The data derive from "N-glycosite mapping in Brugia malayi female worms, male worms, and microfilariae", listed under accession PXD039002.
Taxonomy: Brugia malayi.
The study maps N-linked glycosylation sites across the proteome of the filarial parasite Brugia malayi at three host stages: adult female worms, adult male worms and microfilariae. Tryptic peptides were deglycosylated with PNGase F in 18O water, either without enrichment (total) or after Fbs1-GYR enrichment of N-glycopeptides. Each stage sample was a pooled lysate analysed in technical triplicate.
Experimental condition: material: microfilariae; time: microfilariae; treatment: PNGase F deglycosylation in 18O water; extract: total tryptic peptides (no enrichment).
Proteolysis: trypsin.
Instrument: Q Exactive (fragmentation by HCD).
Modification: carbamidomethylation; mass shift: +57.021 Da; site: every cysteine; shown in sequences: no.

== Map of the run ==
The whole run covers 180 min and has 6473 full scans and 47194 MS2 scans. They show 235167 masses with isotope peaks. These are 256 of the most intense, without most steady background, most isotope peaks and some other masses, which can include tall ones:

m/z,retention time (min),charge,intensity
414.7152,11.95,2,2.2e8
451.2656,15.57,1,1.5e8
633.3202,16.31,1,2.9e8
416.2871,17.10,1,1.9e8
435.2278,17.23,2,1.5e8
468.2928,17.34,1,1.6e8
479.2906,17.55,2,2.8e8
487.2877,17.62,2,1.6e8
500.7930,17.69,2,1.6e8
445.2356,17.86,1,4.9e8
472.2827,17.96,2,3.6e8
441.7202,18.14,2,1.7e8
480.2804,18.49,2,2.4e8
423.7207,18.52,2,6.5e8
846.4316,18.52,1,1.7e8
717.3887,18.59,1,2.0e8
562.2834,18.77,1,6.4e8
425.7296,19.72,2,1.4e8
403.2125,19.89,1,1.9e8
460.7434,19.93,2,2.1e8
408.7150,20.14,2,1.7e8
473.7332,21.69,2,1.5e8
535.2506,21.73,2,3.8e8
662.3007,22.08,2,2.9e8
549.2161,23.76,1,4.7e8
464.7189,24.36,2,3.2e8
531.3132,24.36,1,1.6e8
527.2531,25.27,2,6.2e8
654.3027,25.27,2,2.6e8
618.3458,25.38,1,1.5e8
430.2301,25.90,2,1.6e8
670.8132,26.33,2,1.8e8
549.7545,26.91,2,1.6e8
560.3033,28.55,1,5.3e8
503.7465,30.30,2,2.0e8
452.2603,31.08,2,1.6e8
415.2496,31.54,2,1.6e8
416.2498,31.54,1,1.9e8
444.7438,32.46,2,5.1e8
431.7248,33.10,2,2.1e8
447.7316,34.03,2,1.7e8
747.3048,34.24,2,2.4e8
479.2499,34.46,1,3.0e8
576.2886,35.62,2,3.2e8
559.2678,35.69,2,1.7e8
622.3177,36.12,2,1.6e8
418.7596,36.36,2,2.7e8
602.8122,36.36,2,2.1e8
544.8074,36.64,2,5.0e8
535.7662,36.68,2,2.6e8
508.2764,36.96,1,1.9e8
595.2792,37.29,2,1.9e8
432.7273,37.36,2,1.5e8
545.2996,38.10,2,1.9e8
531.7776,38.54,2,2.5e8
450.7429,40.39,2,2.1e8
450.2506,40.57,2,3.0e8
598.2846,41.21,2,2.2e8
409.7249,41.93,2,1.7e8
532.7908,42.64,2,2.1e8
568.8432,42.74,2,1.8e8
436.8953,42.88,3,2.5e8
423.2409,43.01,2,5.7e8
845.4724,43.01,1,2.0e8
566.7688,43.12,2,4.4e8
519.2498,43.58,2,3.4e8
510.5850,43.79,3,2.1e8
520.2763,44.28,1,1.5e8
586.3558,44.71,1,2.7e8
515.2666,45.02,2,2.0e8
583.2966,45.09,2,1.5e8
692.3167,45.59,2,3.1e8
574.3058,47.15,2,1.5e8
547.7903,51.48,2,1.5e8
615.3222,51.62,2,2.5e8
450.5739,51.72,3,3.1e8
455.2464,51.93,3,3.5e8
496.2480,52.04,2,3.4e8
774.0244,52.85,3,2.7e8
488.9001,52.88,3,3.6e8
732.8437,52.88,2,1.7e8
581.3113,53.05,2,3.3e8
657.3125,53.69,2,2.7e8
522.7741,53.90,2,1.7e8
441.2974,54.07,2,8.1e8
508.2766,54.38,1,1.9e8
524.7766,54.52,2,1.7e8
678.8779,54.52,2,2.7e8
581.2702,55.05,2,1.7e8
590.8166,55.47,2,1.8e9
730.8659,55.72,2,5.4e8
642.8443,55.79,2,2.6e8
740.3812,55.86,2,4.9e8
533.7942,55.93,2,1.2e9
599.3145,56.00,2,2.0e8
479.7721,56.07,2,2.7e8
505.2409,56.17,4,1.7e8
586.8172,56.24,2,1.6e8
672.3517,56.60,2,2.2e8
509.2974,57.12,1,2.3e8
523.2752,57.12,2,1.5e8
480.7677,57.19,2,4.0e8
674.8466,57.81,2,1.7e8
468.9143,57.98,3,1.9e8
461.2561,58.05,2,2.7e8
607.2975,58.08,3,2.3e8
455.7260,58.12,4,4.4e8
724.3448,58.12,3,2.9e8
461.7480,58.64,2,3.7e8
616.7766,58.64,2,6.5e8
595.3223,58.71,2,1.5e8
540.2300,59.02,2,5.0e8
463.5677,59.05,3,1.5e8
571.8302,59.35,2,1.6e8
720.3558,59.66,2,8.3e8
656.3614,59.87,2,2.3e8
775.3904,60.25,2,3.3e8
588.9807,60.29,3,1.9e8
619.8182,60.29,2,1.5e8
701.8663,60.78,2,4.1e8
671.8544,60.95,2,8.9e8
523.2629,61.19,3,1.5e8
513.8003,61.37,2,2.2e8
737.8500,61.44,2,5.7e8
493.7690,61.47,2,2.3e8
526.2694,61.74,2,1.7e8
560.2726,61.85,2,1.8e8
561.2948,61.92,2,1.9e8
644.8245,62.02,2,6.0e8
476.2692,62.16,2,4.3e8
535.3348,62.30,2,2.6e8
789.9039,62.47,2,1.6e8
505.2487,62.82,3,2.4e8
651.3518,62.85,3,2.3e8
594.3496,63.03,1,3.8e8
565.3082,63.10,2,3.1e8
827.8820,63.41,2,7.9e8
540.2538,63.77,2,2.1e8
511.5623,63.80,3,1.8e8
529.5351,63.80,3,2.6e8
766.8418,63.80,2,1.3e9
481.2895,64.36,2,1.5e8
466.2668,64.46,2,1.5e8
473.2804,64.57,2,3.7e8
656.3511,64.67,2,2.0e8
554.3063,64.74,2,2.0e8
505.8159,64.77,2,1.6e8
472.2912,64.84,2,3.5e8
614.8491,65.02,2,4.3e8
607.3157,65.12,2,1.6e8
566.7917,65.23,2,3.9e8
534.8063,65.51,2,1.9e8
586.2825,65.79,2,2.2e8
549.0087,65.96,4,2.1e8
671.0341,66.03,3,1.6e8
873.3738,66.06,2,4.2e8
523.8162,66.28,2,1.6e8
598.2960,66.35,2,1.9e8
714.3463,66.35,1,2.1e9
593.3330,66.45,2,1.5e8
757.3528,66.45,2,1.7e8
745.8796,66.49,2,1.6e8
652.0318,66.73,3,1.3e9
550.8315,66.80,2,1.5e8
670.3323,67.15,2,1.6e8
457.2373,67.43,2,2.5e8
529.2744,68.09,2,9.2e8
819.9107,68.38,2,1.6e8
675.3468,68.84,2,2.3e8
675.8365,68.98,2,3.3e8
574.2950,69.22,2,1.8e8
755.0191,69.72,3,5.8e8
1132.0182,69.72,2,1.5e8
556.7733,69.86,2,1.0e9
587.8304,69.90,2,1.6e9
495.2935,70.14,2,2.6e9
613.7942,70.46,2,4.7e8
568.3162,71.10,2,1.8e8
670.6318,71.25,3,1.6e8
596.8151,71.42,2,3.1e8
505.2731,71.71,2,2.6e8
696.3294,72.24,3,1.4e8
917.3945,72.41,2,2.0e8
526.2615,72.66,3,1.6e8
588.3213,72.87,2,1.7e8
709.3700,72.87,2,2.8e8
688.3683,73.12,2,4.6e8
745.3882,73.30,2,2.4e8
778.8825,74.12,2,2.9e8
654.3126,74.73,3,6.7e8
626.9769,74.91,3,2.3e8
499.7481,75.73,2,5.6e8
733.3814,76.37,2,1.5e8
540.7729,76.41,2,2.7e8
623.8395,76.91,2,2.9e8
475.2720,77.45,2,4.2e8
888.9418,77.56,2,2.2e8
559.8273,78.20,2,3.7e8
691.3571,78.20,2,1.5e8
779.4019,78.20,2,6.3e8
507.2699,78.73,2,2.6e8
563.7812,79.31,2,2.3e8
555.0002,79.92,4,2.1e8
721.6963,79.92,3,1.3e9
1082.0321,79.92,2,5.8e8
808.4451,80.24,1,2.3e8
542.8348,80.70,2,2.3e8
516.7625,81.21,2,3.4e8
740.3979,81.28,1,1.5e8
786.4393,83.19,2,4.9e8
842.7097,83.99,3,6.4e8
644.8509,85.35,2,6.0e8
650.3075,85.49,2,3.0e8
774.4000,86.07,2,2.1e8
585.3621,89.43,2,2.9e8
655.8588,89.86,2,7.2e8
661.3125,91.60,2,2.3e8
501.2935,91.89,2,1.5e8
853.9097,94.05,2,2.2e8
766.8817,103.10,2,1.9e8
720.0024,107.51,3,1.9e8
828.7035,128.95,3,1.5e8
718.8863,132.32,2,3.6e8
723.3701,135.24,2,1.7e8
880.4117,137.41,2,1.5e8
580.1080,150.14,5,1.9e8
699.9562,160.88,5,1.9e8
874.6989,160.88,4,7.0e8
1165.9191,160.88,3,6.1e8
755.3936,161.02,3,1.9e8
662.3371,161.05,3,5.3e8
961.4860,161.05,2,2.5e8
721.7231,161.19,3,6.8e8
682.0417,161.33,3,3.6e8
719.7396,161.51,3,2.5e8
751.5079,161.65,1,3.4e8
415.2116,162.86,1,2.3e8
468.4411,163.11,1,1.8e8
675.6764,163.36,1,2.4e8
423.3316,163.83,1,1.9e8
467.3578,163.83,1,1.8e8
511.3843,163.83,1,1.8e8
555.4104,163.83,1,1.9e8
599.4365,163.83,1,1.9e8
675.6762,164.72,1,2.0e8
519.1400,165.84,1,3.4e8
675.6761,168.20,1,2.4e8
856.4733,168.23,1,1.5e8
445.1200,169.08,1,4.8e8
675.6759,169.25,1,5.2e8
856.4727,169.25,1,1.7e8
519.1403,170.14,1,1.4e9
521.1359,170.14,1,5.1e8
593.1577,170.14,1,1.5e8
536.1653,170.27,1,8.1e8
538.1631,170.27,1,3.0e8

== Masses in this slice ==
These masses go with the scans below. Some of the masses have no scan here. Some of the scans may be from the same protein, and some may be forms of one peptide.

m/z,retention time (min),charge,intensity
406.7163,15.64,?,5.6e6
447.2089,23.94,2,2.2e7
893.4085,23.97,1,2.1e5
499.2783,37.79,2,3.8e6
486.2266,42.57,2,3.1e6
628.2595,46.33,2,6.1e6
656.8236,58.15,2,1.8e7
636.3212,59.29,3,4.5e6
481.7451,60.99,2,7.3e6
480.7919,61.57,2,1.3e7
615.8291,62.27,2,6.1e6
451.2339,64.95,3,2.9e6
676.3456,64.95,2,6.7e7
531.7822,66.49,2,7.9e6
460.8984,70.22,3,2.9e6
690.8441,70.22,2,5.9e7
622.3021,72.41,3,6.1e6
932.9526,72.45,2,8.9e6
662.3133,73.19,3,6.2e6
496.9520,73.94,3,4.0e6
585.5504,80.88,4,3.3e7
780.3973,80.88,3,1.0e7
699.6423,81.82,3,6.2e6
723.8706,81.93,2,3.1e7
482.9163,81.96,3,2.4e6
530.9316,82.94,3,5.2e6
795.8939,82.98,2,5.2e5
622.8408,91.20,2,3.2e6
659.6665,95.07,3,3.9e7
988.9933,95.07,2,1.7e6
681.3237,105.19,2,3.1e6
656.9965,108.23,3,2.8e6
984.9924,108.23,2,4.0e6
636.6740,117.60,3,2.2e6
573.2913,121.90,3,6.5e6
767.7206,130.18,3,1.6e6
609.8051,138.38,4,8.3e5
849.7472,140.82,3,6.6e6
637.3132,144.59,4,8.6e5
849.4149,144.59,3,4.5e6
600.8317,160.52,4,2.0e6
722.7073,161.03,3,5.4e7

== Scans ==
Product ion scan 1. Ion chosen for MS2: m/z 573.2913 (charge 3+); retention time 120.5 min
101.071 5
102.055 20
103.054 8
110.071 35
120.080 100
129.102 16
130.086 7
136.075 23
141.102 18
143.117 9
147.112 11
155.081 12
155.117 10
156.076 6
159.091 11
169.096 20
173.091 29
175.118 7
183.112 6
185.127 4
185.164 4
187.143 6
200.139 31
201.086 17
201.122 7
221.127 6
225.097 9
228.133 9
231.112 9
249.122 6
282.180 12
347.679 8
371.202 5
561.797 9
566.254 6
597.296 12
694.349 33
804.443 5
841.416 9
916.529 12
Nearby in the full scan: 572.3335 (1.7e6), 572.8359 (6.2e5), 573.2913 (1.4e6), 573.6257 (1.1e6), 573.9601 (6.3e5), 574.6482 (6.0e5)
Top hit: AEFTFPALFPPESHK
Estimated confidence: 99%
Protein: 2,3-bisphosphoglycerate-independent phosphoglycerate mutase (ipgm-1, Q4VWF8)
Fragment ions: 120.080 (imm(F)); 110.071 (imm(H)); 694.349 (y6); 173.091 (a2); 169.096 (int PA); 102.055 (imm(E)); 141.102 (int PA-CO); 201.086 (b2); 129.102 (y1-H2O); 597.296 (y5); 282.180 (int PAL); 147.112 (y1); 841.416 (y7); 561.797 (y10^2); 231.112 (int FT-H2O); 225.097 (int SH); 347.679 (y6^2); 130.086 (y1-NH3); 221.127 (int FT-CO); 249.122 (int FT); 371.202 (y3); 185.127 (int AL)

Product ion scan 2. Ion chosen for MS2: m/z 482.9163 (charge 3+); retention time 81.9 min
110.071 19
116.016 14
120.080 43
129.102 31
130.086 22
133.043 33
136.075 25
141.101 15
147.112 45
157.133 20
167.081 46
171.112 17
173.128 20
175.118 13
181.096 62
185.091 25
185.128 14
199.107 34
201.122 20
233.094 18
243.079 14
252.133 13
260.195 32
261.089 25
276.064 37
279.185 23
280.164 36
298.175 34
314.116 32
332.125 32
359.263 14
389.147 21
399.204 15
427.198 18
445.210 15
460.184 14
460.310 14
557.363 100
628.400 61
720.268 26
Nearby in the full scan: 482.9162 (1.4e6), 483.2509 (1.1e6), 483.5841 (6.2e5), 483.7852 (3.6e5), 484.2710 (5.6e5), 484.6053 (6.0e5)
Top hit: EMALCDVAPTVLK
Estimated confidence: 99%
Protein: 2,3-bisphosphoglycerate-independent phosphoglycerate mutase (ipgm-1, Q4VWF8)
Fragment ions: 557.363 (y5); 181.096 (int PT-H2O); 628.400 (y6); 147.112 (y1); 276.064 (int CD); 280.164 (int PTV-H2O); 298.175 (int PTV); 199.107 (int PT); 133.043 (imm(C(cam))); 314.116 (b3-H2O); 332.125 (b3); 260.195 (y2); 129.102 (y1-H2O); 720.268 (b6); 261.089 (b2); 279.185 (y5^2); 130.086 (y1-NH3); 389.147 (int LCD); 201.122 (int TV); 173.128 (int TV-CO); 157.133 (int AL-CO); 427.198 (b4-H2O); 233.094 (a2); 171.112 (int VA); 445.210 (b4); 243.079 (b2-H2O); 359.263 (y3); 460.310 (y4); 460.184 (int ALCD); 185.128 (int AL)

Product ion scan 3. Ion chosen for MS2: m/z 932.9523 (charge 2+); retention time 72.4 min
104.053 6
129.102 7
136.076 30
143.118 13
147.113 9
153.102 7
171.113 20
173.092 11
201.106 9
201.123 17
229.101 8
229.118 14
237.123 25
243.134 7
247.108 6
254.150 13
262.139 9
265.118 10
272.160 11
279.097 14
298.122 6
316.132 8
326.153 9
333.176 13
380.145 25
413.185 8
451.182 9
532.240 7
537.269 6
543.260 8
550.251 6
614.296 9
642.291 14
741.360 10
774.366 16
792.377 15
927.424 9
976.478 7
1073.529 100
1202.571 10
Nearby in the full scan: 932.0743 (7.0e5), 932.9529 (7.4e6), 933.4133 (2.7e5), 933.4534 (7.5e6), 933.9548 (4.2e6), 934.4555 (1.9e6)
Top hit: VATYDLEPPMSSAAVADK
Estimated confidence: 99%
Protein: 2,3-bisphosphoglycerate-independent phosphoglycerate mutase (ipgm-1, Q4VWF8)
Fragment ions: 1073.529 (y11); 136.076 (imm(Y)); 237.123 (int TY-CO); 380.145 (int TYD); 171.113 (b2); 201.123 (int DL-CO); 774.366 (b7-H2O); 792.377 (b7); 279.097 (int YD); 229.118 (int DL); 143.118 (a2); 333.176 (y3); 254.150 (b3-H2O); 173.092 (int AT); 272.160 (b3); 265.118 (int TY); 1202.571 (y12); 262.139 (y2); 147.113 (y1); 326.153 (int PPM); 451.182 (int ATYD); 201.106 (int PM-CO); 413.185 (int PPMS); 316.132 (int PMS); 229.101 (int PM); 243.134 (int LE); 976.478 (y10); 129.102 (y1-H2O); 153.102 (b2-H2O); 532.240 (b5-H2O); 298.122 (int PMS-H2O); 537.269 (y11^2); 104.053 (imm(M)); 247.108 (int TY-H2O); 550.251 (b5)

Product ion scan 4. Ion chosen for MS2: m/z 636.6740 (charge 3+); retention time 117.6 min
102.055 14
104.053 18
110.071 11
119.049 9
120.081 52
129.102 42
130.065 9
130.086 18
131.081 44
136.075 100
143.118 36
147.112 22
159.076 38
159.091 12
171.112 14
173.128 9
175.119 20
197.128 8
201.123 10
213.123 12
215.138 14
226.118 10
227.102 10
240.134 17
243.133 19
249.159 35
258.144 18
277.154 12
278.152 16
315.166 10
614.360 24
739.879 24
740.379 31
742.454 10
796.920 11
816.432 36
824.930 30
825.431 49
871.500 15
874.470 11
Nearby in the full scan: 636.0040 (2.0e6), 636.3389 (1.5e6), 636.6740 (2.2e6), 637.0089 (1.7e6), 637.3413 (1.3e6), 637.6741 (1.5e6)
Top hit: YLEELEFIEKPQTLR
Estimated confidence: 90%
Protein: ATP-citrate synthase (Bm1778, A0A0J9Y927)
Fragment ions: 136.075 (imm(Y)); 120.081 (imm(F)); 816.432 (y13^2); 249.159 (a2); 614.360 (y5); 175.119 (y1); 871.500 (y7); 102.055 (imm(E)); 277.154 (b2); 742.454 (y6)

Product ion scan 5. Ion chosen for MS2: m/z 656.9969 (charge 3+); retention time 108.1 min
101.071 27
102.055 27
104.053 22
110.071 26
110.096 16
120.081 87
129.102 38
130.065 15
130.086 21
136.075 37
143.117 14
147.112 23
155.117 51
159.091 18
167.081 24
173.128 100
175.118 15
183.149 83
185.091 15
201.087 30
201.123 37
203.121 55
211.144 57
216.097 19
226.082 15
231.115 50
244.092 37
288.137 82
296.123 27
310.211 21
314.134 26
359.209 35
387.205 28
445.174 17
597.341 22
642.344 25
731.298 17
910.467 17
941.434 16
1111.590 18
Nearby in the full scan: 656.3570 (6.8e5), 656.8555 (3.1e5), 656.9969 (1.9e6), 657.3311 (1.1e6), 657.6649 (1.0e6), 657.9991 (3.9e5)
Top hit: VMGVPLPSEMTGQPLVNEA
Estimated confidence: 90%
Protein: 2,3-bisphosphoglycerate-independent phosphoglycerate mutase (ipgm-1, Q4VWF8)
Fragment ions: 288.137 (b3); 203.121 (a2); 231.115 (b2); 359.209 (a4); 201.087 (y2-H2O); 387.205 (b4); 102.055 (imm(E)); 296.123 (int PSE-H2O); 101.071 (imm(Q)); 314.134 (int PSE); 642.344 (y6); 104.053 (imm(M)); 597.341 (b6); 310.211 (int VPL); 910.467 (b9); 445.174 (int PSEM)

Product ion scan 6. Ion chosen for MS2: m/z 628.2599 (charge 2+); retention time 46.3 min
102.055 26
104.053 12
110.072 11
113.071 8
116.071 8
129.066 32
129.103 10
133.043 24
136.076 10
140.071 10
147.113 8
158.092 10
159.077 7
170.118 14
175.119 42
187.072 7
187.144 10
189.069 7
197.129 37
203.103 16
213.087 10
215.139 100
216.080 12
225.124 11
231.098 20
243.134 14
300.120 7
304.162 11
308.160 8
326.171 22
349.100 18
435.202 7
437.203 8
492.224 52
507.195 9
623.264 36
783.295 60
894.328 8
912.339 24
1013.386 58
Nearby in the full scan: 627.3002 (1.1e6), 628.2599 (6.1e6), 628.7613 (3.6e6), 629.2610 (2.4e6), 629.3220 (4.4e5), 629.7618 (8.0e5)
Top hit: EITECMGMER
Estimated confidence: 99%
Protein: 2,3-bisphosphoglycerate-independent phosphoglycerate mutase (ipgm-1, Q4VWF8)
Fragment ions: 215.139 (a2); 783.295 (y6); 1013.386 (y8); 492.224 (y4); 175.119 (y1); 623.264 (y5); 102.055 (a1); 912.339 (y7); 133.043 (imm(C(cam))); 326.171 (b3-H2O); 231.098 (int TE); 349.100 (int CMG); 203.103 (int TE-CO); 243.134 (b2); 104.053 (imm(M)); 225.124 (b2-H2O); 304.162 (y2); 158.092 (y1-NH3); 213.087 (int TE-H2O); 507.195 (y8^2); 894.328 (y7-H2O); 189.069 (int MG); 435.202 (y3)

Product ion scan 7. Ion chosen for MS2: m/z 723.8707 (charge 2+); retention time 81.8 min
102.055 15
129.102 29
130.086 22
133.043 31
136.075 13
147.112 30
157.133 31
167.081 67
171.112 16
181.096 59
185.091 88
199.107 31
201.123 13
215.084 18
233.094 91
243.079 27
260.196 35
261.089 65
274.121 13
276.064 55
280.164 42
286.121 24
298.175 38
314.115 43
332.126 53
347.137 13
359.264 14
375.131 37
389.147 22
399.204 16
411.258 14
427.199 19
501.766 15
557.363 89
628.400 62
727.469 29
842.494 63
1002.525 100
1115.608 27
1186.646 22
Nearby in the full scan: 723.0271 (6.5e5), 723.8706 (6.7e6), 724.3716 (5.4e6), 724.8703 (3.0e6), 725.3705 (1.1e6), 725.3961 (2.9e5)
The same neutral mass as scan 2, in a different charge state and at about the same time. Recurring here: that scan's b2, b3, y1, y2, y3, y5 and y6.
Top hit: EMALCDVAPTVLK
Estimated confidence: 99%
Protein: 2,3-bisphosphoglycerate-independent phosphoglycerate mutase (ipgm-1, Q4VWF8)
Fragment ions: 1002.525 (y9); 233.094 (a2); 557.363 (y5); 261.089 (b2); 842.494 (y8); 628.400 (y6); 181.096 (int PT-H2O); 276.064 (int CD); 332.126 (b3); 314.115 (b3-H2O); 280.164 (int PTV-H2O); 298.175 (int PTV); 375.131 (int CDV); 260.196 (y2); 133.043 (imm(C(cam))); 199.107 (int PT); 147.112 (y1); 727.469 (y7); 129.102 (y1-H2O); 1115.608 (y10); 243.079 (b2-H2O); 1186.646 (y11); 130.086 (y1-NH3); 389.147 (int LCD); 427.199 (b4-H2O); 171.112 (int VA); 102.055 (a1); 501.766 (y9^2); 359.264 (y3); 411.258 (int PTVL); 201.123 (int TV); 274.121 (int LC)

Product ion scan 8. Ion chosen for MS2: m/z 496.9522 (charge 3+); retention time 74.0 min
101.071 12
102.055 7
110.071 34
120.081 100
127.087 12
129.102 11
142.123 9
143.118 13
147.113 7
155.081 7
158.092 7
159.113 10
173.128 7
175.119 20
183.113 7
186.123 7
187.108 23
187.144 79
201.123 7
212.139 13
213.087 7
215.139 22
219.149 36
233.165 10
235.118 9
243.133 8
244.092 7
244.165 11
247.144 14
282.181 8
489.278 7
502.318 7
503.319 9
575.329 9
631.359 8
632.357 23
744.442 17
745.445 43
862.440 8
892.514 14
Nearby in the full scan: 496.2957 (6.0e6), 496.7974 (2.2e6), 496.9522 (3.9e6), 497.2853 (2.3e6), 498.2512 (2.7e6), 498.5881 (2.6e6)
Top hit: TILSVLTEGPPHPK
Estimated confidence: 90%
Protein: ATP-citrate synthase (Bm1778, A0A0J9Y927)
Fragment ions: 187.144 (a2); 110.071 (imm(H)); 215.139 (b2); 244.165 (y2); 129.102 (y1-H2O); 575.329 (y5); 862.440 (y8); 147.113 (y1); 102.055 (imm(E))

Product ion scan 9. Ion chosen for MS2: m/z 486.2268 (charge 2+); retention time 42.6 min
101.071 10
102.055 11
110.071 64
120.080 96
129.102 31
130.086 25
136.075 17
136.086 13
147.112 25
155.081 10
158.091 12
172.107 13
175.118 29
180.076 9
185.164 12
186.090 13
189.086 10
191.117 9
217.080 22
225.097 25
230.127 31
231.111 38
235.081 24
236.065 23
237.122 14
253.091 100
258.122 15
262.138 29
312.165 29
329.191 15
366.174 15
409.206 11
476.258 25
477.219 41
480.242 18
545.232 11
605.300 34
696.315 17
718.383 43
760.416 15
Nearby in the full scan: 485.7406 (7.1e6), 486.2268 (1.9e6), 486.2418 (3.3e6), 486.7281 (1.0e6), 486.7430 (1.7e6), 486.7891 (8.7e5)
Top hit: QFSEAFDK
Estimated confidence: 99%
Protein: ATP-citrate synthase (Bm1778, A0A0J9Y927)
Fragment ions: 120.080 (imm(F)); 477.219 (prec-H2O^2); 129.102 (y1-H2O); 262.138 (y2); 130.086 (y1-NH3); 147.112 (y1); 480.242 (y4); 696.315 (y6); 258.122 (b2-H2O); 102.055 (imm(E)); 409.206 (y3); 545.232 (b5-H2O); 101.071 (a1)
Probable second peptide in the scan: DHLEFPGR [z=2] - 175.118 (y1); 253.091 (b2); 329.191 (y3); 366.174 (b3); 476.258 (y4); 605.300 (y5); 718.383 (y6)

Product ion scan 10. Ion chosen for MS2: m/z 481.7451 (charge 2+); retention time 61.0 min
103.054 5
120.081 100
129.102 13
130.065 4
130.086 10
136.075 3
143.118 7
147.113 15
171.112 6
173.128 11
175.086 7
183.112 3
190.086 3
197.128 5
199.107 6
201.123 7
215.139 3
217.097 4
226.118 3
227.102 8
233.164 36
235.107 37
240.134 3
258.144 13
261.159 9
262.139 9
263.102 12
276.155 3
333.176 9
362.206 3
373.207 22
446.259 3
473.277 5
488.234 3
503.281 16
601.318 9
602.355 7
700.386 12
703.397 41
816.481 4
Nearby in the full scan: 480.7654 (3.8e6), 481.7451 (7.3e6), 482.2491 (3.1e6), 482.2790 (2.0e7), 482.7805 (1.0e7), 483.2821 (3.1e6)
Top hit: DFVLDPEK
Estimated confidence: 99%
Protein: ATP-citrate synthase (Bm1778, A0A0J9Y927)
Fragment ions: 120.081 (imm(F)); 235.107 (a2); 373.207 (y3); 147.113 (y1); 258.144 (y2-H2O); 129.102 (y1-H2O); 700.386 (y6); 263.102 (b2); 130.086 (y1-NH3); 601.318 (y5); 227.102 (int PE); 199.107 (int PE-CO); 488.234 (y4); 276.155 (y2)

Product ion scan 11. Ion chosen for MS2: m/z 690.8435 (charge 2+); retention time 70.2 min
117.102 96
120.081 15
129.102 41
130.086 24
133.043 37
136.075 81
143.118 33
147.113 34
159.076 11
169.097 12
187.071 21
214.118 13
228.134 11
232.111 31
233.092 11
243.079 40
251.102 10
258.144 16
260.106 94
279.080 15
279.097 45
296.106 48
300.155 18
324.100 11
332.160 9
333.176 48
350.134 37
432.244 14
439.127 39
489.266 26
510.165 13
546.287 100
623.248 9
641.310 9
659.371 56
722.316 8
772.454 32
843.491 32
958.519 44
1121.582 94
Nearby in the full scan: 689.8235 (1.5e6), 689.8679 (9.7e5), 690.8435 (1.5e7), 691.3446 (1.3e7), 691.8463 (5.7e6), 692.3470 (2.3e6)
Top hit: VCYDALIGGVGEK
Estimated confidence: 99%
Protein: 2,3-bisphosphoglycerate-independent phosphoglycerate mutase (ipgm-1, Q4VWF8)
Fragment ions: 546.287 (y6); 1121.582 (y11); 260.106 (b2); 136.075 (imm(Y)); 659.371 (y7); 296.106 (int CY-CO); 333.176 (y3); 279.097 (int YD); 958.519 (y10); 129.102 (y1-H2O); 439.127 (int CYD); 133.043 (imm(C(cam))); 350.134 (int YDA); 147.113 (y1); 772.454 (y8); 843.491 (y9); 232.111 (a2); 489.266 (y5); 130.086 (y1-NH3); 187.071 (int DA); 300.155 (int DAL); 258.144 (y2-H2O); 432.244 (y4); 510.165 (int CYDA); 214.118 (int GGV); 324.100 (int CY); 159.076 (int DA-CO); 228.134 (int IGG); 251.102 (int YD-CO); 641.310 (y12^2); 722.316 (b6)

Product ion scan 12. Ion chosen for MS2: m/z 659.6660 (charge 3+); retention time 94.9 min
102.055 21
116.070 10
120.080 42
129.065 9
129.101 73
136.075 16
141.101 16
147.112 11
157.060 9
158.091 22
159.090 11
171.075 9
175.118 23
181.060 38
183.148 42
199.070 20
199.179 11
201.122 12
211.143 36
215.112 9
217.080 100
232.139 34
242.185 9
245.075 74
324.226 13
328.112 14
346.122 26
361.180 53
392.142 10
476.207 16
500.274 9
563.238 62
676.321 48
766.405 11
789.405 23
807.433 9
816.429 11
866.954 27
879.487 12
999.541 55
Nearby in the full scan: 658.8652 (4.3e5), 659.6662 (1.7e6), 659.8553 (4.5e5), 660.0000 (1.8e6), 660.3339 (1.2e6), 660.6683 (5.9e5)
Top hit: DETDEFLKPIILSDEGR
Estimated confidence: 99%
Protein: 2,3-bisphosphoglycerate-independent phosphoglycerate mutase (ipgm-1, Q4VWF8)
Fragment ions: 217.080 (a2); 245.075 (b2); 563.238 (y5); 999.541 (y9); 361.180 (y3); 676.321 (y6); 120.080 (imm(F)); 183.148 (int PI-CO); 211.143 (int PI); 232.139 (y2); 866.954 (y15^2); 346.122 (b3); 175.118 (y1); 789.405 (y7); 158.091 (y1-NH3); 102.055 (imm(E)); 476.207 (y4); 328.112 (b3-H2O); 324.226 (int PII); 201.122 (int LS); 816.429 (y14^2); 392.142 (int DEF); 242.185 (int LK); 215.112 (y2-NH3); 500.274 (y9^2); 807.433 (y14-H2O^2)

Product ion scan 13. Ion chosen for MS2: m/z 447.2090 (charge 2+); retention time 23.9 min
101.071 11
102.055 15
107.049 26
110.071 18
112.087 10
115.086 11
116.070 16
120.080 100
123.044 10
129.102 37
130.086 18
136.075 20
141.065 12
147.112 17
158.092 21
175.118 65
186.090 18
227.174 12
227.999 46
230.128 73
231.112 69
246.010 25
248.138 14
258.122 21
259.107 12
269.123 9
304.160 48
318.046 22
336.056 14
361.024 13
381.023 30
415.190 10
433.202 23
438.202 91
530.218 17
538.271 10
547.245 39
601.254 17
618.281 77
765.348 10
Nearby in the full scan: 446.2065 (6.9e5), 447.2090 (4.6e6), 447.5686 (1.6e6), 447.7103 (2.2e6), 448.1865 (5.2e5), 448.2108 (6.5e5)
Top hit: QFANEER
Estimated confidence: 99%
Protein: 2,3-bisphosphoglycerate-independent phosphoglycerate mutase (ipgm-1, Q4VWF8)
Fragment ions: 120.080 (imm(F)); 438.202 (prec-H2O^2); 618.281 (y5); 175.118 (y1); 304.160 (y2); 547.245 (y4); 433.202 (y3); 258.122 (b2-H2O); 158.092 (y1-NH3); 530.218 (y4-NH3); 601.254 (y5-NH3); 102.055 (imm(E)); 248.138 (a2); 259.107 (b2-NH3); 101.071 (a1); 765.348 (y6); 112.087 (imm(R-NH3)); 415.190 (y3-H2O)

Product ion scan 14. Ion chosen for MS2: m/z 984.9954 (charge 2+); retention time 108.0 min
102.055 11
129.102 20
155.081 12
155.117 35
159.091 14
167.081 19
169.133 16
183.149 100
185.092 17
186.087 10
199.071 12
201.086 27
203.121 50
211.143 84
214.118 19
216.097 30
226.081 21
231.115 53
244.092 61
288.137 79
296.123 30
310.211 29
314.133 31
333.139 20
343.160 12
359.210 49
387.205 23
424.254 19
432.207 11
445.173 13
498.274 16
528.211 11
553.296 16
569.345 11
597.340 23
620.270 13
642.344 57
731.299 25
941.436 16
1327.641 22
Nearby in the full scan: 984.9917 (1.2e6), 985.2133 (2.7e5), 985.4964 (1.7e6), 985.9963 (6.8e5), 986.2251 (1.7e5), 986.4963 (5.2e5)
Same neutral mass as scan 5, in a different charge state and at about the same time. Shared peaks include that scan's b2, b3, b4, b6 and y6.
Top hit: VMGVPLPSEMTGQPLVNEA
Estimated confidence: 90%
Protein: 2,3-bisphosphoglycerate-independent phosphoglycerate mutase (ipgm-1, Q4VWF8)
Fragment ions: 288.137 (b3); 642.344 (y6); 231.115 (b2); 203.121 (a2); 359.210 (a4); 314.133 (int PSE); 296.123 (int PSE-H2O); 310.211 (int VPL); 201.086 (y2-H2O); 597.340 (b6); 387.205 (b4); 1327.641 (b13); 333.139 (y3); 424.254 (int PLVN); 553.296 (int PLVNE); 445.173 (int PSEM); 343.160 (int VNE); 432.207 (y4); 102.055 (imm(E)); 569.345 (a6)

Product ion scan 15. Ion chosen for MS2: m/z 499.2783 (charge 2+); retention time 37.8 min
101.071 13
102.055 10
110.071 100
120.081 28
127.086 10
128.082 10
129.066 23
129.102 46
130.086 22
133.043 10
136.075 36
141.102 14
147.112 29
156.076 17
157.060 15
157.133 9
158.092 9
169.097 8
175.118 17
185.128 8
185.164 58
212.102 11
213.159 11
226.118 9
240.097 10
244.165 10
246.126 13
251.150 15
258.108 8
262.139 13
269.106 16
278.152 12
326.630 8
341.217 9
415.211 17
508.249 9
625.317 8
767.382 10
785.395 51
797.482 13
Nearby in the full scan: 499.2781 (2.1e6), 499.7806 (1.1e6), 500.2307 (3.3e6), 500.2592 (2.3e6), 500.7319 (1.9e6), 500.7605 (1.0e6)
Top hit: VIEQLHMK
Estimated confidence: 98%
Protein: 2,3-bisphosphoglycerate-independent phosphoglycerate mutase (ipgm-1, Q4VWF8)
Fragment ions: 110.071 (imm(H)); 185.164 (a2); 785.395 (y6); 129.102 (y1-H2O); 147.112 (y1); 130.086 (y1-NH3); 415.211 (y3); 269.106 (int HM); 251.150 (int LH); 101.071 (imm(Q)); 278.152 (y2); 213.159 (b2); 240.097 (int EQ-H2O); 102.055 (imm(E)); 767.382 (y6-H2O); 508.249 (int EQLH); 258.108 (int EQ)

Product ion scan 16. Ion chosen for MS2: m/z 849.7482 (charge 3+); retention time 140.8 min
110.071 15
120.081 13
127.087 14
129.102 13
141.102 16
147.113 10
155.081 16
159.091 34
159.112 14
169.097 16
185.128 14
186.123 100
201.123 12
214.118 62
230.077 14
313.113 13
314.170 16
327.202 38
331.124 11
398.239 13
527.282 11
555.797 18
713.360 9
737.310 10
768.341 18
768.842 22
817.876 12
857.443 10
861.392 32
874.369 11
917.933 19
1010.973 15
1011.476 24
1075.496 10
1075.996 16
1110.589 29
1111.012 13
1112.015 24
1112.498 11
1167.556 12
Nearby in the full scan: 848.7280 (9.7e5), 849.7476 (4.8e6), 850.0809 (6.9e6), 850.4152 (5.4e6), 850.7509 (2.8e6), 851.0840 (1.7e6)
Top hit: NVLAEWLSVN(deam)GLTQFHCAETEK
Estimated confidence: 90%
Protein: 2,3-bisphosphoglycerate-independent phosphoglycerate mutase (ipgm-1, Q4VWF8)
Fragment ions: 186.123 (a2); 214.118 (b2); 327.202 (b3); 159.091 (imm(W)); 861.392 (y15^2); 1011.476 (y17^2+i); 768.842 (y13^2+i); 917.933 (y16^2); 768.341 (y13^2); 314.170 (int LAE); 1075.996 (y18^2+i); 1010.973 (y17^2); 110.071 (imm(H)); 185.128 (int LA); 120.081 (imm(F)); 1111.012 (y19^2); 129.102 (y1-H2O); 398.239 (b4); 1167.556 (y20^2); 817.876 (y14^2); 201.123 (int LS); 874.369 (y7); 527.282 (b5); 737.310 (y6); 147.113 (y1); 1075.496 (y18^2); 713.360 (b6)

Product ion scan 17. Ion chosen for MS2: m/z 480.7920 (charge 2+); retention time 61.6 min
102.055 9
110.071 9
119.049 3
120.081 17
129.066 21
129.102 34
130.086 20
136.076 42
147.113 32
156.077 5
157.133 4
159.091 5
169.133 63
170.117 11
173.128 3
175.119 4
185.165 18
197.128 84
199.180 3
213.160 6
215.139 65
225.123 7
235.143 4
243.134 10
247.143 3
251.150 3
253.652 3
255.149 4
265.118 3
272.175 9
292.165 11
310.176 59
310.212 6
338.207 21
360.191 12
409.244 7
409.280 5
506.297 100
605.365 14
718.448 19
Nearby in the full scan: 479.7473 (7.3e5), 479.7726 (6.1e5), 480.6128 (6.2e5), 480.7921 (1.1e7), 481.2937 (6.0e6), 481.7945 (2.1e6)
Top hit: EILVPVYK
Estimated confidence: 99%
Protein: ATP-citrate synthase (Bm1778, A0A0J9Y927)
Fragment ions: 506.297 (y4); 197.128 (int VP); 215.139 (a2); 169.133 (int VP-CO); 310.176 (y2); 136.076 (imm(Y)); 129.102 (y1-H2O); 147.113 (y1); 338.207 (b3-H2O); 130.086 (y1-NH3); 718.448 (y6); 185.165 (int LV-CO); 605.365 (y5); 360.191 (int PVY); 292.165 (y2-H2O); 243.134 (b2); 102.055 (a1); 409.244 (y3); 225.123 (b2-H2O); 213.160 (int LV); 310.212 (int LVP); 409.280 (int LVPV); 253.652 (y4^2)

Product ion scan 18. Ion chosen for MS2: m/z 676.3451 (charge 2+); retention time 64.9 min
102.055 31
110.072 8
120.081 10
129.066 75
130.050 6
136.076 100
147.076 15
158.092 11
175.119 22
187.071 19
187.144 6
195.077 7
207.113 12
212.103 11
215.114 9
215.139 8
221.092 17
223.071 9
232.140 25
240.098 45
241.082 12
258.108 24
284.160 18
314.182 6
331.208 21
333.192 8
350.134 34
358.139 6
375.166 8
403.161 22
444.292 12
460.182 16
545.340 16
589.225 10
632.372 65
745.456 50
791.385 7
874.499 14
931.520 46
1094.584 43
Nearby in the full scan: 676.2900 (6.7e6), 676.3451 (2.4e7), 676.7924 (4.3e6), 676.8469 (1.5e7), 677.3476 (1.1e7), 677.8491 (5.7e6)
Top hit: EQYGEISTIVGR
Estimated confidence: 99%
Protein: 2,3-bisphosphoglycerate-independent phosphoglycerate mutase (ipgm-1, Q4VWF8)
Fragment ions: 136.076 (imm(Y)); 632.372 (y6); 745.456 (y7); 931.520 (y9); 240.098 (b2-H2O); 1094.584 (y10); 350.134 (int YGE); 102.055 (a1); 232.140 (y2); 258.108 (b2); 403.161 (b3-H2O); 175.119 (y1); 331.208 (y3); 187.071 (int GE); 221.092 (int YG); 460.182 (b4-H2O); 545.340 (y5); 874.499 (y8); 241.082 (b2-NH3); 444.292 (y4); 158.092 (y1-NH3); 589.225 (b5-H2O); 215.114 (y2-NH3); 215.139 (int TI); 314.182 (y3-NH3); 187.144 (int TI-CO)

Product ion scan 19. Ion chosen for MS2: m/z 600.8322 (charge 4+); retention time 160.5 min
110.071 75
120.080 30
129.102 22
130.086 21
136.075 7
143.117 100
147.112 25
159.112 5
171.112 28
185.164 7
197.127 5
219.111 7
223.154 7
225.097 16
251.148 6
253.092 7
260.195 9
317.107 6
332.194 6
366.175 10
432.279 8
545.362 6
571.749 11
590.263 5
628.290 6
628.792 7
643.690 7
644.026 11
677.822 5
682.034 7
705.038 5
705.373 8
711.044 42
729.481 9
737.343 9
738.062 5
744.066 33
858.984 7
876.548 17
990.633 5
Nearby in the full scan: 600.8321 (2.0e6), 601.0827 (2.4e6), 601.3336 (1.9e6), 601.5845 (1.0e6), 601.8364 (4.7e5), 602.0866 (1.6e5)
Top hit: GLVSDGGVHSHIDHLFALITALK
Estimated confidence: 90%
Protein: 2,3-bisphosphoglycerate-independent phosphoglycerate mutase (ipgm-1, Q4VWF8)
Fragment ions: 143.117 (a2); 110.071 (imm(H)); 711.044 (y20^3); 744.066 (y21^3); 120.080 (imm(F)); 171.112 (b2); 147.112 (y1); 129.102 (y1-H2O); 130.086 (y1-NH3); 876.548 (y8); 225.097 (int HS); 644.026 (y18^3+i); 366.175 (int HID); 729.481 (y7); 260.195 (y2); 432.279 (y4); 643.690 (y18^3); 682.034 (y19^3); 223.154 (int HI-CO); 253.092 (int DH); 219.111 (int FA); 332.194 (int LFA); 545.362 (y5); 317.107 (int SDGG); 251.148 (int HI)

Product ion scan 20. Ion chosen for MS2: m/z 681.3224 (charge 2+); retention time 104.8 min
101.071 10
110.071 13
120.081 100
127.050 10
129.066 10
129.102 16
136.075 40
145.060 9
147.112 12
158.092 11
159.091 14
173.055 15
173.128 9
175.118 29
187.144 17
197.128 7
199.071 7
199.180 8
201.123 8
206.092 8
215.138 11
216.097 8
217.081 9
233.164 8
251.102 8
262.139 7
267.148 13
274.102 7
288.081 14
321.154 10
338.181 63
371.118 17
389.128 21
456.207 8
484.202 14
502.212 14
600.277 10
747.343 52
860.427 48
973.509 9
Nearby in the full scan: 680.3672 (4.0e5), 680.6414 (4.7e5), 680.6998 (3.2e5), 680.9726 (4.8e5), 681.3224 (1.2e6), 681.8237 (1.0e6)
Top hit: DGDTLIFFDYR
Estimated confidence: 99%
Protein: 2,3-bisphosphoglycerate-independent phosphoglycerate mutase (ipgm-1, Q4VWF8)
Fragment ions: 120.081 (imm(F)); 338.181 (y2); 747.343 (y5); 860.427 (y6); 136.075 (imm(Y)); 175.118 (y1); 389.128 (b4); 371.118 (b4-H2O); 187.144 (int TL-CO); 173.055 (b2); 288.081 (b3); 502.212 (b5); 484.202 (b5-H2O); 158.092 (y1-NH3); 215.138 (int TL); 600.277 (y4); 321.154 (y2-NH3); 973.509 (y7); 217.081 (int DT); 145.060 (a2); 197.128 (int TL-H2O); 274.102 (int GDT); 199.071 (int DT-H2O)

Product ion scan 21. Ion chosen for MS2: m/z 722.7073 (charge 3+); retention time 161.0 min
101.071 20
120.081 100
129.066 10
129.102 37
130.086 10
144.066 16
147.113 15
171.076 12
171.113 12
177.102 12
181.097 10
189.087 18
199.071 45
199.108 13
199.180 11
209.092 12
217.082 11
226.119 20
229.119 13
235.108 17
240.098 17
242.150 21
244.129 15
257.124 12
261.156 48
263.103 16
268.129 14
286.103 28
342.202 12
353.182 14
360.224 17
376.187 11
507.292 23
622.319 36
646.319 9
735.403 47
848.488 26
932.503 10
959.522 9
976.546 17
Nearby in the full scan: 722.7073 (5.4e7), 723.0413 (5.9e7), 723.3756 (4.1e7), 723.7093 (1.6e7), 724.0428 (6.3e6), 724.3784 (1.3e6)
Top hit: DTSPTSGVGFLQQLIDFVNK
Estimated confidence: 90%
Protein: 2,3-bisphosphoglycerate-independent phosphoglycerate mutase (ipgm-1, Q4VWF8)
Fragment ions: 120.081 (imm(F)); 261.156 (y2); 735.403 (y6); 199.071 (b2-H2O); 129.102 (y1-H2O); 622.319 (y5); 286.103 (b3-H2O); 848.488 (y7); 507.292 (y4); 242.150 (int LQ); 101.071 (imm(Q)); 189.087 (a2); 235.108 (int DF-CO); 976.546 (y8); 360.224 (y3); 263.103 (int DF); 244.129 (y2-NH3); 147.113 (y1); 199.108 (int PT); 229.119 (int ID); 342.202 (int LID); 171.113 (int PT-CO); 257.124 (int QQ); 376.187 (int IDF); 217.082 (b2); 181.097 (int PT-H2O); 130.086 (y1-NH3); 959.522 (y8-NH3)

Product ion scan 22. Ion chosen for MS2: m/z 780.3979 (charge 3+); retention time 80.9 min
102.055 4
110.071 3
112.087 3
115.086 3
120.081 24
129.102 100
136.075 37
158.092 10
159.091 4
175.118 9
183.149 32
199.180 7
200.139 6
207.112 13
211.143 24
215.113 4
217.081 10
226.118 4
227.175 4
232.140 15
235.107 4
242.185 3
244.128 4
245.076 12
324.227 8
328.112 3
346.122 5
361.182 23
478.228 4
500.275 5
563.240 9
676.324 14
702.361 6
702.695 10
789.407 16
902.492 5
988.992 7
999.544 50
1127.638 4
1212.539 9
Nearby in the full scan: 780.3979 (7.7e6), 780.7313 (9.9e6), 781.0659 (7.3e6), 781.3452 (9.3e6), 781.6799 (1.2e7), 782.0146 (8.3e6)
Against scan 12, this peptide measures about 362.20 Da heavier. Recurring here: scan 12's y1, y2, y3, y5, y6, y7, y9 and y9^2.
Top hit: YAKDETDEFLKPIILSDEGR
Estimated confidence: 99%
Protein: 2,3-bisphosphoglycerate-independent phosphoglycerate mutase (ipgm-1, Q4VWF8)
Fragment ions: 999.544 (y9); 136.075 (imm(Y)); 183.149 (int PI-CO); 211.143 (int PI); 120.081 (imm(F)); 361.182 (y3); 789.407 (y7); 232.140 (y2); 676.324 (y6); 207.112 (a2); 245.076 (int DE); 217.081 (int TD); 702.695 (y18^3+i); 158.092 (y1-NH3); 563.240 (y5); 175.118 (y1); 1212.539 (b10); 324.227 (int PII); 988.992 (y17^2); 199.180 (int II-CO); 702.361 (y18^3); 200.139 (int AK); 500.275 (y9^2); 902.492 (y8); 346.122 (int DET); 478.228 (b4); 102.055 (imm(E)); 235.107 (b2); 244.128 (int KD); 227.175 (int II); 215.113 (y2-NH3); 1127.638 (y10); 112.087 (imm(R-NH3)); 242.185 (int LK); 328.112 (int DET-H2O)

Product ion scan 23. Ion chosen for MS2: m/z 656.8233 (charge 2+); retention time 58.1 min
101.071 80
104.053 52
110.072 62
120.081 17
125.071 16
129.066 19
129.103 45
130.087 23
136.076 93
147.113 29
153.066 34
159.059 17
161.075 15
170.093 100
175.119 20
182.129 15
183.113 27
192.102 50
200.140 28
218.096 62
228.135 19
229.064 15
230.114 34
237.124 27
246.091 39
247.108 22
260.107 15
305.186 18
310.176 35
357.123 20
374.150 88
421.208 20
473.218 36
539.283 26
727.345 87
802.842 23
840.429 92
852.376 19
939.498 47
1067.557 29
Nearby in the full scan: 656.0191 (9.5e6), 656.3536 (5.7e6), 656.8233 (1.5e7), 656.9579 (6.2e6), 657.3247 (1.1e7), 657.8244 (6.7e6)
Top hit: NMQVIGMTQYK
Estimated confidence: 99%
Protein: 2,3-bisphosphoglycerate-independent phosphoglycerate mutase (ipgm-1, Q4VWF8)
Fragment ions: 136.076 (imm(Y)); 840.429 (y7); 374.150 (b3); 727.345 (y6); 101.071 (imm(Q)); 218.096 (a2); 104.053 (imm(M)); 939.498 (y8); 129.103 (y1-H2O); 246.091 (b2); 473.218 (b4); 310.176 (y2); 230.114 (int TQ); 1067.557 (y9); 147.113 (y1); 200.140 (int QV-CO); 539.283 (y4); 130.087 (y1-NH3); 357.123 (b3-NH3); 421.208 (y3-NH3); 228.135 (int QV); 260.107 (int MQ); 229.064 (b2-NH3)

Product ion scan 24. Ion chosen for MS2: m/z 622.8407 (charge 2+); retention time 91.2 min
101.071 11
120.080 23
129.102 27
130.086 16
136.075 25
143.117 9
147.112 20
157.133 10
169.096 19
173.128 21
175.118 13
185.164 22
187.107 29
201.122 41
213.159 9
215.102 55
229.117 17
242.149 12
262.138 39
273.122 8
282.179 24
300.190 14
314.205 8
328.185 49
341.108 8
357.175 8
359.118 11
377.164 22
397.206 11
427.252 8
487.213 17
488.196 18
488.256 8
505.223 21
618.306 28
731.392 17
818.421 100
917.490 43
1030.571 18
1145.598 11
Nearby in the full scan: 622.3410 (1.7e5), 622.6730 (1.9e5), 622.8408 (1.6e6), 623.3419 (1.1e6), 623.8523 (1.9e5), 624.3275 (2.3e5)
Top hit: VDIVSLLQDDK
Estimated confidence: 99%
Protein: BMA-SMK-1, isoform d (Bma-smk-1, A0A1P6BZP9)
Fragment ions: 818.421 (y7); 215.102 (b2); 328.185 (b3); 917.490 (y8); 201.122 (int SL); 262.138 (y2); 187.107 (a2); 618.306 (y5); 129.102 (y1-H2O); 377.164 (y3); 185.164 (int IV-CO); 505.223 (y4); 173.128 (int SL-CO); 147.112 (y1); 1030.571 (y9); 488.196 (y4-NH3); 229.117 (int DI); 487.213 (y4-H2O); 731.392 (y6); 130.086 (y1-NH3); 300.190 (a3); 242.149 (int LQ); 359.118 (int QDD); 1145.598 (y10); 101.071 (imm(Q)); 213.159 (int IV); 357.175 (int LQD); 427.252 (b4); 314.205 (int SLL)

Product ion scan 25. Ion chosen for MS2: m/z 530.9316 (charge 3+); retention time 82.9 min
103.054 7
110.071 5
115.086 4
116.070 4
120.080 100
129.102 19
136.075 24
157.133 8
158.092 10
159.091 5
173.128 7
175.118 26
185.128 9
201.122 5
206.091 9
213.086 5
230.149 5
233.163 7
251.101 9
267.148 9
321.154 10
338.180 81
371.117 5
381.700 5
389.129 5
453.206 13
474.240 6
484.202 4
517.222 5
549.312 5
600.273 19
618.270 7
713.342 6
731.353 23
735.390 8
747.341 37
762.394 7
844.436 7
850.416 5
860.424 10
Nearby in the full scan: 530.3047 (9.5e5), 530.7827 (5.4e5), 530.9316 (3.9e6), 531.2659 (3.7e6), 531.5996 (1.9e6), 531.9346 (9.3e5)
Against scan 20, the neutral mass is about 229.14 Da heavier. Shared peaks include that scan's y1, y2, y4, y5 and y6. Moved by the same mass: that scan's b3 to 517.222 (b5 here), b4 to 618.270 (b6 here), b5 to 731.353 (b7 here).
Top hit: TKDGDTLIFFDYR
Estimated confidence: 99%
Protein: 2,3-bisphosphoglycerate-independent phosphoglycerate mutase (ipgm-1, Q4VWF8)
Fragment ions: 120.080 (imm(F)); 338.180 (y2); 747.341 (y5); 175.118 (y1); 136.075 (imm(Y)); 731.353 (b7); 600.273 (y4); 453.206 (y3); 321.154 (y2-NH3); 158.092 (y1-NH3); 860.424 (y6); 844.436 (b8); 618.270 (b6); 713.342 (b7-H2O); 517.222 (b5); 389.129 (int DGDT); 230.149 (b2)

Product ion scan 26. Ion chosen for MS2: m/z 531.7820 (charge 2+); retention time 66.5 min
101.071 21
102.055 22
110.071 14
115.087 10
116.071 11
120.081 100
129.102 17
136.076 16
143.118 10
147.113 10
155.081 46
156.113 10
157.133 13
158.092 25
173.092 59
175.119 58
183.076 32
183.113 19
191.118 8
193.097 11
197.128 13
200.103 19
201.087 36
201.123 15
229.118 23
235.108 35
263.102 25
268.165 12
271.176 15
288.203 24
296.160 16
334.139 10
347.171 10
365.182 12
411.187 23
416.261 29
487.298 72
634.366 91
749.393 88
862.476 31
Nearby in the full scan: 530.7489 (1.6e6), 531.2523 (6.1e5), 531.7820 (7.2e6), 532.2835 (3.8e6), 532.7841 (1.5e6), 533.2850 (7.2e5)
Top hit: EALDFAQIR
Estimated confidence: 99%
Protein: ATP-citrate synthase (Bm1778, A0A0J9Y927)
Fragment ions: 120.081 (imm(F)); 634.366 (y5); 749.393 (y6); 487.298 (y4); 173.092 (a2); 175.119 (y1); 201.087 (b2); 235.108 (int DF-CO); 183.076 (b2-H2O); 862.476 (y7); 416.261 (y3); 158.092 (y1-NH3); 263.102 (int DF); 288.203 (y2); 411.187 (b4-H2O); 229.118 (int LD); 102.055 (a1); 101.071 (imm(Q)); 200.103 (int AQ); 296.160 (b3-H2O); 271.176 (y2-NH3); 201.123 (int LD-CO); 334.139 (int DFA); 347.171 (int FAQ)

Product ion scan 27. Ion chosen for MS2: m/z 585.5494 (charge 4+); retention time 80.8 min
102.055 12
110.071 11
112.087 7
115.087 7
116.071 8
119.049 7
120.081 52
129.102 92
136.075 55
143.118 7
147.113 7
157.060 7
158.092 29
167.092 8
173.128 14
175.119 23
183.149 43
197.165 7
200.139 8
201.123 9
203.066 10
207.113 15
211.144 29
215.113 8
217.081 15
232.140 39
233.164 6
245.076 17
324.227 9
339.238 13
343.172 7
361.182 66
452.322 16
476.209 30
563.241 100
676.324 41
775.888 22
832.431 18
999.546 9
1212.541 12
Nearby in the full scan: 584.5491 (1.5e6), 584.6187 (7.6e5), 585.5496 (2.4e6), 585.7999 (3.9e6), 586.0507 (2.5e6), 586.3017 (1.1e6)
The same neutral mass as scan 22, in a different charge state and at about the same time. Shared peaks include that scan's b10, y1, y2, y3, y5, y6 and y9.
Top hit: YAKDETDEFLKPIILSDEGR
Estimated confidence: 90%
Protein: 2,3-bisphosphoglycerate-independent phosphoglycerate mutase (ipgm-1, Q4VWF8)
Fragment ions: 563.241 (y5); 361.182 (y3); 136.075 (imm(Y)); 120.081 (imm(F)); 183.149 (int PI-CO); 676.324 (y6); 232.140 (y2); 476.209 (y4); 211.144 (int PI); 158.092 (y1-NH3); 175.119 (y1); 775.888 (b13^2); 832.431 (b14^2); 245.076 (int DE); 452.322 (int LKPI); 207.113 (a2); 217.081 (int TD); 173.128 (int LS-CO); 339.238 (int LKP); 1212.541 (b10); 102.055 (imm(E)); 203.066 (int SD); 201.123 (int LS); 999.546 (y9); 324.227 (int PII); 200.139 (int AK); 215.113 (y2-NH3); 343.172 (y3-H2O); 112.087 (imm(R-NH3))

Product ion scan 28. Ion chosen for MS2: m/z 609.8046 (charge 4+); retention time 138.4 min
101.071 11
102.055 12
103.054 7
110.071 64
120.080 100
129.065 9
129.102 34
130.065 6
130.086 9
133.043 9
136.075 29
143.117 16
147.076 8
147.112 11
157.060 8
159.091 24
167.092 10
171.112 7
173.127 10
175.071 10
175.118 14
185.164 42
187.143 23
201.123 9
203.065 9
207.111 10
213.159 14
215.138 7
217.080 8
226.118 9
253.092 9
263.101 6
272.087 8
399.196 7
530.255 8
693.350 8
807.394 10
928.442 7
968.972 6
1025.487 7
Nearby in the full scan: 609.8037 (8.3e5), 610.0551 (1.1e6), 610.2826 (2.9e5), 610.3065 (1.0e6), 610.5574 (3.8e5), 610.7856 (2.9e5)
Top hit: LVSSDSFDTVTDKIEWLTHDK
Estimated confidence: 90%
Protein: ATP-citrate synthase (Bm1778, A0A0J9Y927)
Fragment ions: 120.080 (imm(F)); 110.071 (imm(H)); 185.164 (a2); 129.102 (y1-H2O); 159.091 (imm(W)); 187.143 (int LT-CO); 213.159 (b2); 102.055 (imm(E)); 147.112 (y1); 173.127 (int TV-CO); 175.071 (int SS); 253.092 (int HD); 201.123 (int TV); 203.065 (int SD); 130.086 (y1-NH3); 157.060 (int SS-H2O); 147.076 (int SS-CO); 693.350 (y11^2); 217.080 (int DT); 530.255 (int EWLT); 928.442 (y7); 215.138 (int LT); 399.196 (y3); 1025.487 (y17^2); 263.101 (int FD); 968.972 (b17^2)

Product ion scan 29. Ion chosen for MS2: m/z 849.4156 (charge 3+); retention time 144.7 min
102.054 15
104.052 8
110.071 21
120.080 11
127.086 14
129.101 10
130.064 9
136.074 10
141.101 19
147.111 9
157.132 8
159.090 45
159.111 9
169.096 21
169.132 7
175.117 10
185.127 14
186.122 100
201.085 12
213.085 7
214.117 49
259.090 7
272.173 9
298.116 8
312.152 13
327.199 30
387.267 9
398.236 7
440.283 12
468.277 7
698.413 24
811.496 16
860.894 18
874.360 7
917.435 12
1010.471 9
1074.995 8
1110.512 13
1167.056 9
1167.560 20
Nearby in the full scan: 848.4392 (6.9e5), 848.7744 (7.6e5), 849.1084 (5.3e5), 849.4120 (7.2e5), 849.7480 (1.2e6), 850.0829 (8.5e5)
Relative to scan 16, this peptide measures about 1.00 Da lighter. Recurring here: scan 16's b2, b3, b4, y1 and y7. Shifted by that mass, divided by the ion's charge: scan 16's y15^2 to 860.894, y16^2 to 917.435, y17^2 to 1010.471, y18^2 to 1074.995, y19^2 to 1110.512.
Top hit: NVLAEWLSVNGLTQFHCAETEK
Estimated confidence: 90%
Protein: 2,3-bisphosphoglycerate-independent phosphoglycerate mutase (ipgm-1, Q4VWF8)
Fragment ions: 186.122 (a2); 214.117 (b2); 159.090 (imm(W)); 327.199 (b3); 110.071 (imm(H)); 1167.560 (y20^2+i); 860.894 (y15^2); 102.054 (imm(E)); 185.127 (int LA); 1110.512 (y19^2); 917.435 (y16^2); 201.085 (int AE); 120.080 (imm(F)); 129.101 (y1-H2O); 1167.056 (y20^2); 1010.471 (y17^2); 147.111 (y1); 157.132 (int LA-CO); 1074.995 (y18^2); 874.360 (y7); 398.236 (b4)

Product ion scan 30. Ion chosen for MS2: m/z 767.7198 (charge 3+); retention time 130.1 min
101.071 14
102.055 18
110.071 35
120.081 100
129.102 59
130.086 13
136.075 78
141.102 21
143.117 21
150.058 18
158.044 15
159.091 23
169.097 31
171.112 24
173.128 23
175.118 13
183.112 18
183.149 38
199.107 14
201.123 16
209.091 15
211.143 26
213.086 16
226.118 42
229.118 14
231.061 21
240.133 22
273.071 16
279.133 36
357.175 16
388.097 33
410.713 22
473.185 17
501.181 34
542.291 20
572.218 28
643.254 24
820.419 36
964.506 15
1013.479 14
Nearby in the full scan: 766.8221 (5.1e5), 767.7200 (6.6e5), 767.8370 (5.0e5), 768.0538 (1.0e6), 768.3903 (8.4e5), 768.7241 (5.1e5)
Top hit: unidentified

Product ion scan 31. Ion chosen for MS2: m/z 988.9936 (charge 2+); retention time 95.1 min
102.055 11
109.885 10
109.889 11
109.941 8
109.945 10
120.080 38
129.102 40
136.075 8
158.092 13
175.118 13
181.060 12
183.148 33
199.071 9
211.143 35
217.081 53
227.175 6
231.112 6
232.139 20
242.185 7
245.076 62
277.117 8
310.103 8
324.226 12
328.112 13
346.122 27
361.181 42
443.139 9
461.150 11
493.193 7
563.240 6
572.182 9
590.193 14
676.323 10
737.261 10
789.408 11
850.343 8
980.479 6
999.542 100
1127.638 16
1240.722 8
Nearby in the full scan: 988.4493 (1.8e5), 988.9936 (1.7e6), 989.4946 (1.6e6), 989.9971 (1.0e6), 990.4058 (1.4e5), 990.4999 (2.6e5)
The same neutral mass as scan 12, at another charge and at about the same time. Recurring here: scan 12's b3, y1, y2, y3, y5, y6, y7 and y9.
Top hit: DETDEFLKPIILSDEGR
Estimated confidence: 99%
Protein: 2,3-bisphosphoglycerate-independent phosphoglycerate mutase (ipgm-1, Q4VWF8)
Fragment ions: 999.542 (y9); 245.076 (b2); 217.081 (a2); 361.181 (y3); 120.080 (imm(F)); 211.143 (int PI); 183.148 (int PI-CO); 346.122 (b3); 232.139 (y2); 1127.638 (y10); 590.193 (b5); 328.112 (b3-H2O); 158.092 (y1-NH3); 175.118 (y1); 324.226 (int PII); 461.150 (b4); 102.055 (imm(E)); 789.408 (y7); 676.323 (y6); 737.261 (b6); 443.139 (b4-H2O); 572.182 (b5-H2O); 277.117 (int EF); 1240.722 (y11); 850.343 (b7); 242.185 (int LK); 493.193 (int TDEF); 980.479 (prec-NH3^2); 563.240 (y5); 227.175 (int II)

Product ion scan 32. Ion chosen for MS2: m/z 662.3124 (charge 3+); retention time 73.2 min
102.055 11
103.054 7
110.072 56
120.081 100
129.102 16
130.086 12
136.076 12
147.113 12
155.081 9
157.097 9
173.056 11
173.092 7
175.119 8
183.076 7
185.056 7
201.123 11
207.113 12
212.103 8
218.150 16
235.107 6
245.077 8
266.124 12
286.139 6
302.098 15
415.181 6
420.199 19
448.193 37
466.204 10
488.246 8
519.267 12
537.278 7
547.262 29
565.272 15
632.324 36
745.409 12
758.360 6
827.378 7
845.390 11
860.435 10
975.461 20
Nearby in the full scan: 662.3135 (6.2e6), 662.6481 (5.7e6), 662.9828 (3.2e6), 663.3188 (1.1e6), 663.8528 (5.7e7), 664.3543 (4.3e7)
Top hit: EAGAHVPNSFDDLGDEIAK
Estimated confidence: 90%
Protein: ATP-citrate synthase (Bm1778, A0A0J9Y927)
Fragment ions: 120.081 (imm(F)); 110.072 (imm(H)); 448.193 (b5-H2O); 632.324 (y6); 547.262 (b6-H2O); 975.461 (y9); 129.102 (y1-H2O); 218.150 (y2); 302.098 (int GDE); 565.272 (b6); 147.113 (y1); 207.113 (int SF-CO); 745.409 (y7); 130.086 (y1-NH3); 266.124 (int GAH); 102.055 (a1); 201.123 (y2-NH3); 845.390 (b9-H2O); 173.056 (int GD); 466.204 (b5); 860.435 (y8); 212.103 (int PN); 245.077 (int DE); 173.092 (a2); 183.076 (b2-H2O); 537.278 (a6); 286.139 (int DLG); 415.181 (int LGDE); 235.107 (int SF); 758.360 (b8-H2O)

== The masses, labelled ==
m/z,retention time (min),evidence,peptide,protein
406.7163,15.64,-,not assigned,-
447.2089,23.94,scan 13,QFANEER,ipgm-1
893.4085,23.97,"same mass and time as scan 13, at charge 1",QFANEER,ipgm-1
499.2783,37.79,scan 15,VIEQLHMK,ipgm-1
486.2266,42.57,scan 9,QFSEAFDK,ATP-citrate synthase (A0A0J9Y927)
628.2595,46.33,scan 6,EITECMGMER,ipgm-1
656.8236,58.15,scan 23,NMQVIGMTQYK,ipgm-1
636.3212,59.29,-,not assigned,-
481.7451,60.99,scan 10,DFVLDPEK,ATP-citrate synthase (A0A0J9Y927)
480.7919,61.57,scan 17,EILVPVYK,ATP-citrate synthase (A0A0J9Y927)
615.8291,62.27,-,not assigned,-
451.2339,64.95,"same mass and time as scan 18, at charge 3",EQYGEISTIVGR,ipgm-1
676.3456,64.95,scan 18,EQYGEISTIVGR,ipgm-1
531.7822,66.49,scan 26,EALDFAQIR,ATP-citrate synthase (A0A0J9Y927)
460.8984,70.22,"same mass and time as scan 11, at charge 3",VCYDALIGGVGEK,ipgm-1
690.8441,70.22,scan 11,VCYDALIGGVGEK,ipgm-1
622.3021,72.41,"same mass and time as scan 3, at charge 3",VATYDLEPPMSSAAVADK,ipgm-1
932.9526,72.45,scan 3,VATYDLEPPMSSAAVADK,ipgm-1
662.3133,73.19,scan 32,EAGAHVPNSFDDLGDEIAK,ATP-citrate synthase (A0A0J9Y927)
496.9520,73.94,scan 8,TILSVLTEGPPHPK,ATP-citrate synthase (A0A0J9Y927)
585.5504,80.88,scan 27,YAKDETDEFLKPIILSDEGR,ipgm-1
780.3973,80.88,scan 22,YAKDETDEFLKPIILSDEGR,ipgm-1
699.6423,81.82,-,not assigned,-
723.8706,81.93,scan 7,EMALCDVAPTVLK,ipgm-1
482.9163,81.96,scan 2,EMALCDVAPTVLK,ipgm-1
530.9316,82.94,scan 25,TKDGDTLIFFDYR,ipgm-1
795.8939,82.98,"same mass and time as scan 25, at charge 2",TKDGDTLIFFDYR,ipgm-1
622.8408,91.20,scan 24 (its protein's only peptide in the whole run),VDIVSLLQDDK,Bma-smk-1 (rests on one peptide)
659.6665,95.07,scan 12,DETDEFLKPIILSDEGR,ipgm-1
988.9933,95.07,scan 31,DETDEFLKPIILSDEGR,ipgm-1
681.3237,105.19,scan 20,DGDTLIFFDYR,ipgm-1
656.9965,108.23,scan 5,VMGVPLPSEMTGQPLVNEA,ipgm-1
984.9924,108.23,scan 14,VMGVPLPSEMTGQPLVNEA,ipgm-1
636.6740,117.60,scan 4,YLEELEFIEKPQTLR,ATP-citrate synthase (A0A0J9Y927)
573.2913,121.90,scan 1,AEFTFPALFPPESHK,ipgm-1
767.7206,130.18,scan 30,not assigned,-
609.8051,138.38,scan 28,LVSSDSFDTVTDKIEWLTHDK,ATP-citrate synthase (A0A0J9Y927)
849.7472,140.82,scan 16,NVLAEWLSVN(deam)GLTQFHCAETEK,ipgm-1
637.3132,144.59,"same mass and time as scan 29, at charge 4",NVLAEWLSVNGLTQFHCAETEK,ipgm-1
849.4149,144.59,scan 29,NVLAEWLSVNGLTQFHCAETEK,ipgm-1
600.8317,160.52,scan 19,GLVSDGGVHSHIDHLFALITALK,ipgm-1
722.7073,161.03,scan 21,DTSPTSGVGFLQQLIDFVNK,ipgm-1

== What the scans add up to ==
- Scans 1, 2, 3, 5, 6, 7, 11, 12, 13, 14, 15, 16, 18, 19, 20, 21, 22, 23, 25, 27, 29 and 31: 17 peptides of 2,3-bisphosphoglycerate-independent phosphoglycerate mutase (ipgm-1, Q4VWF8). These scans cover residues 116-138, 155-186, 201-213, 227-259, 265-274, 287-334, 349-355, 363-388 and 484-515 of its 515 residues.
- Scans 4, 8, 9, 10, 17, 26, 28 and 32: 8 peptides of ATP-citrate synthase (Bm1778, A0A0J9Y927). These scans cover residues 18-53, 330-343, 552-559, 589-597, 786-804, 950-957 and 997-1004 of its 1114 residues.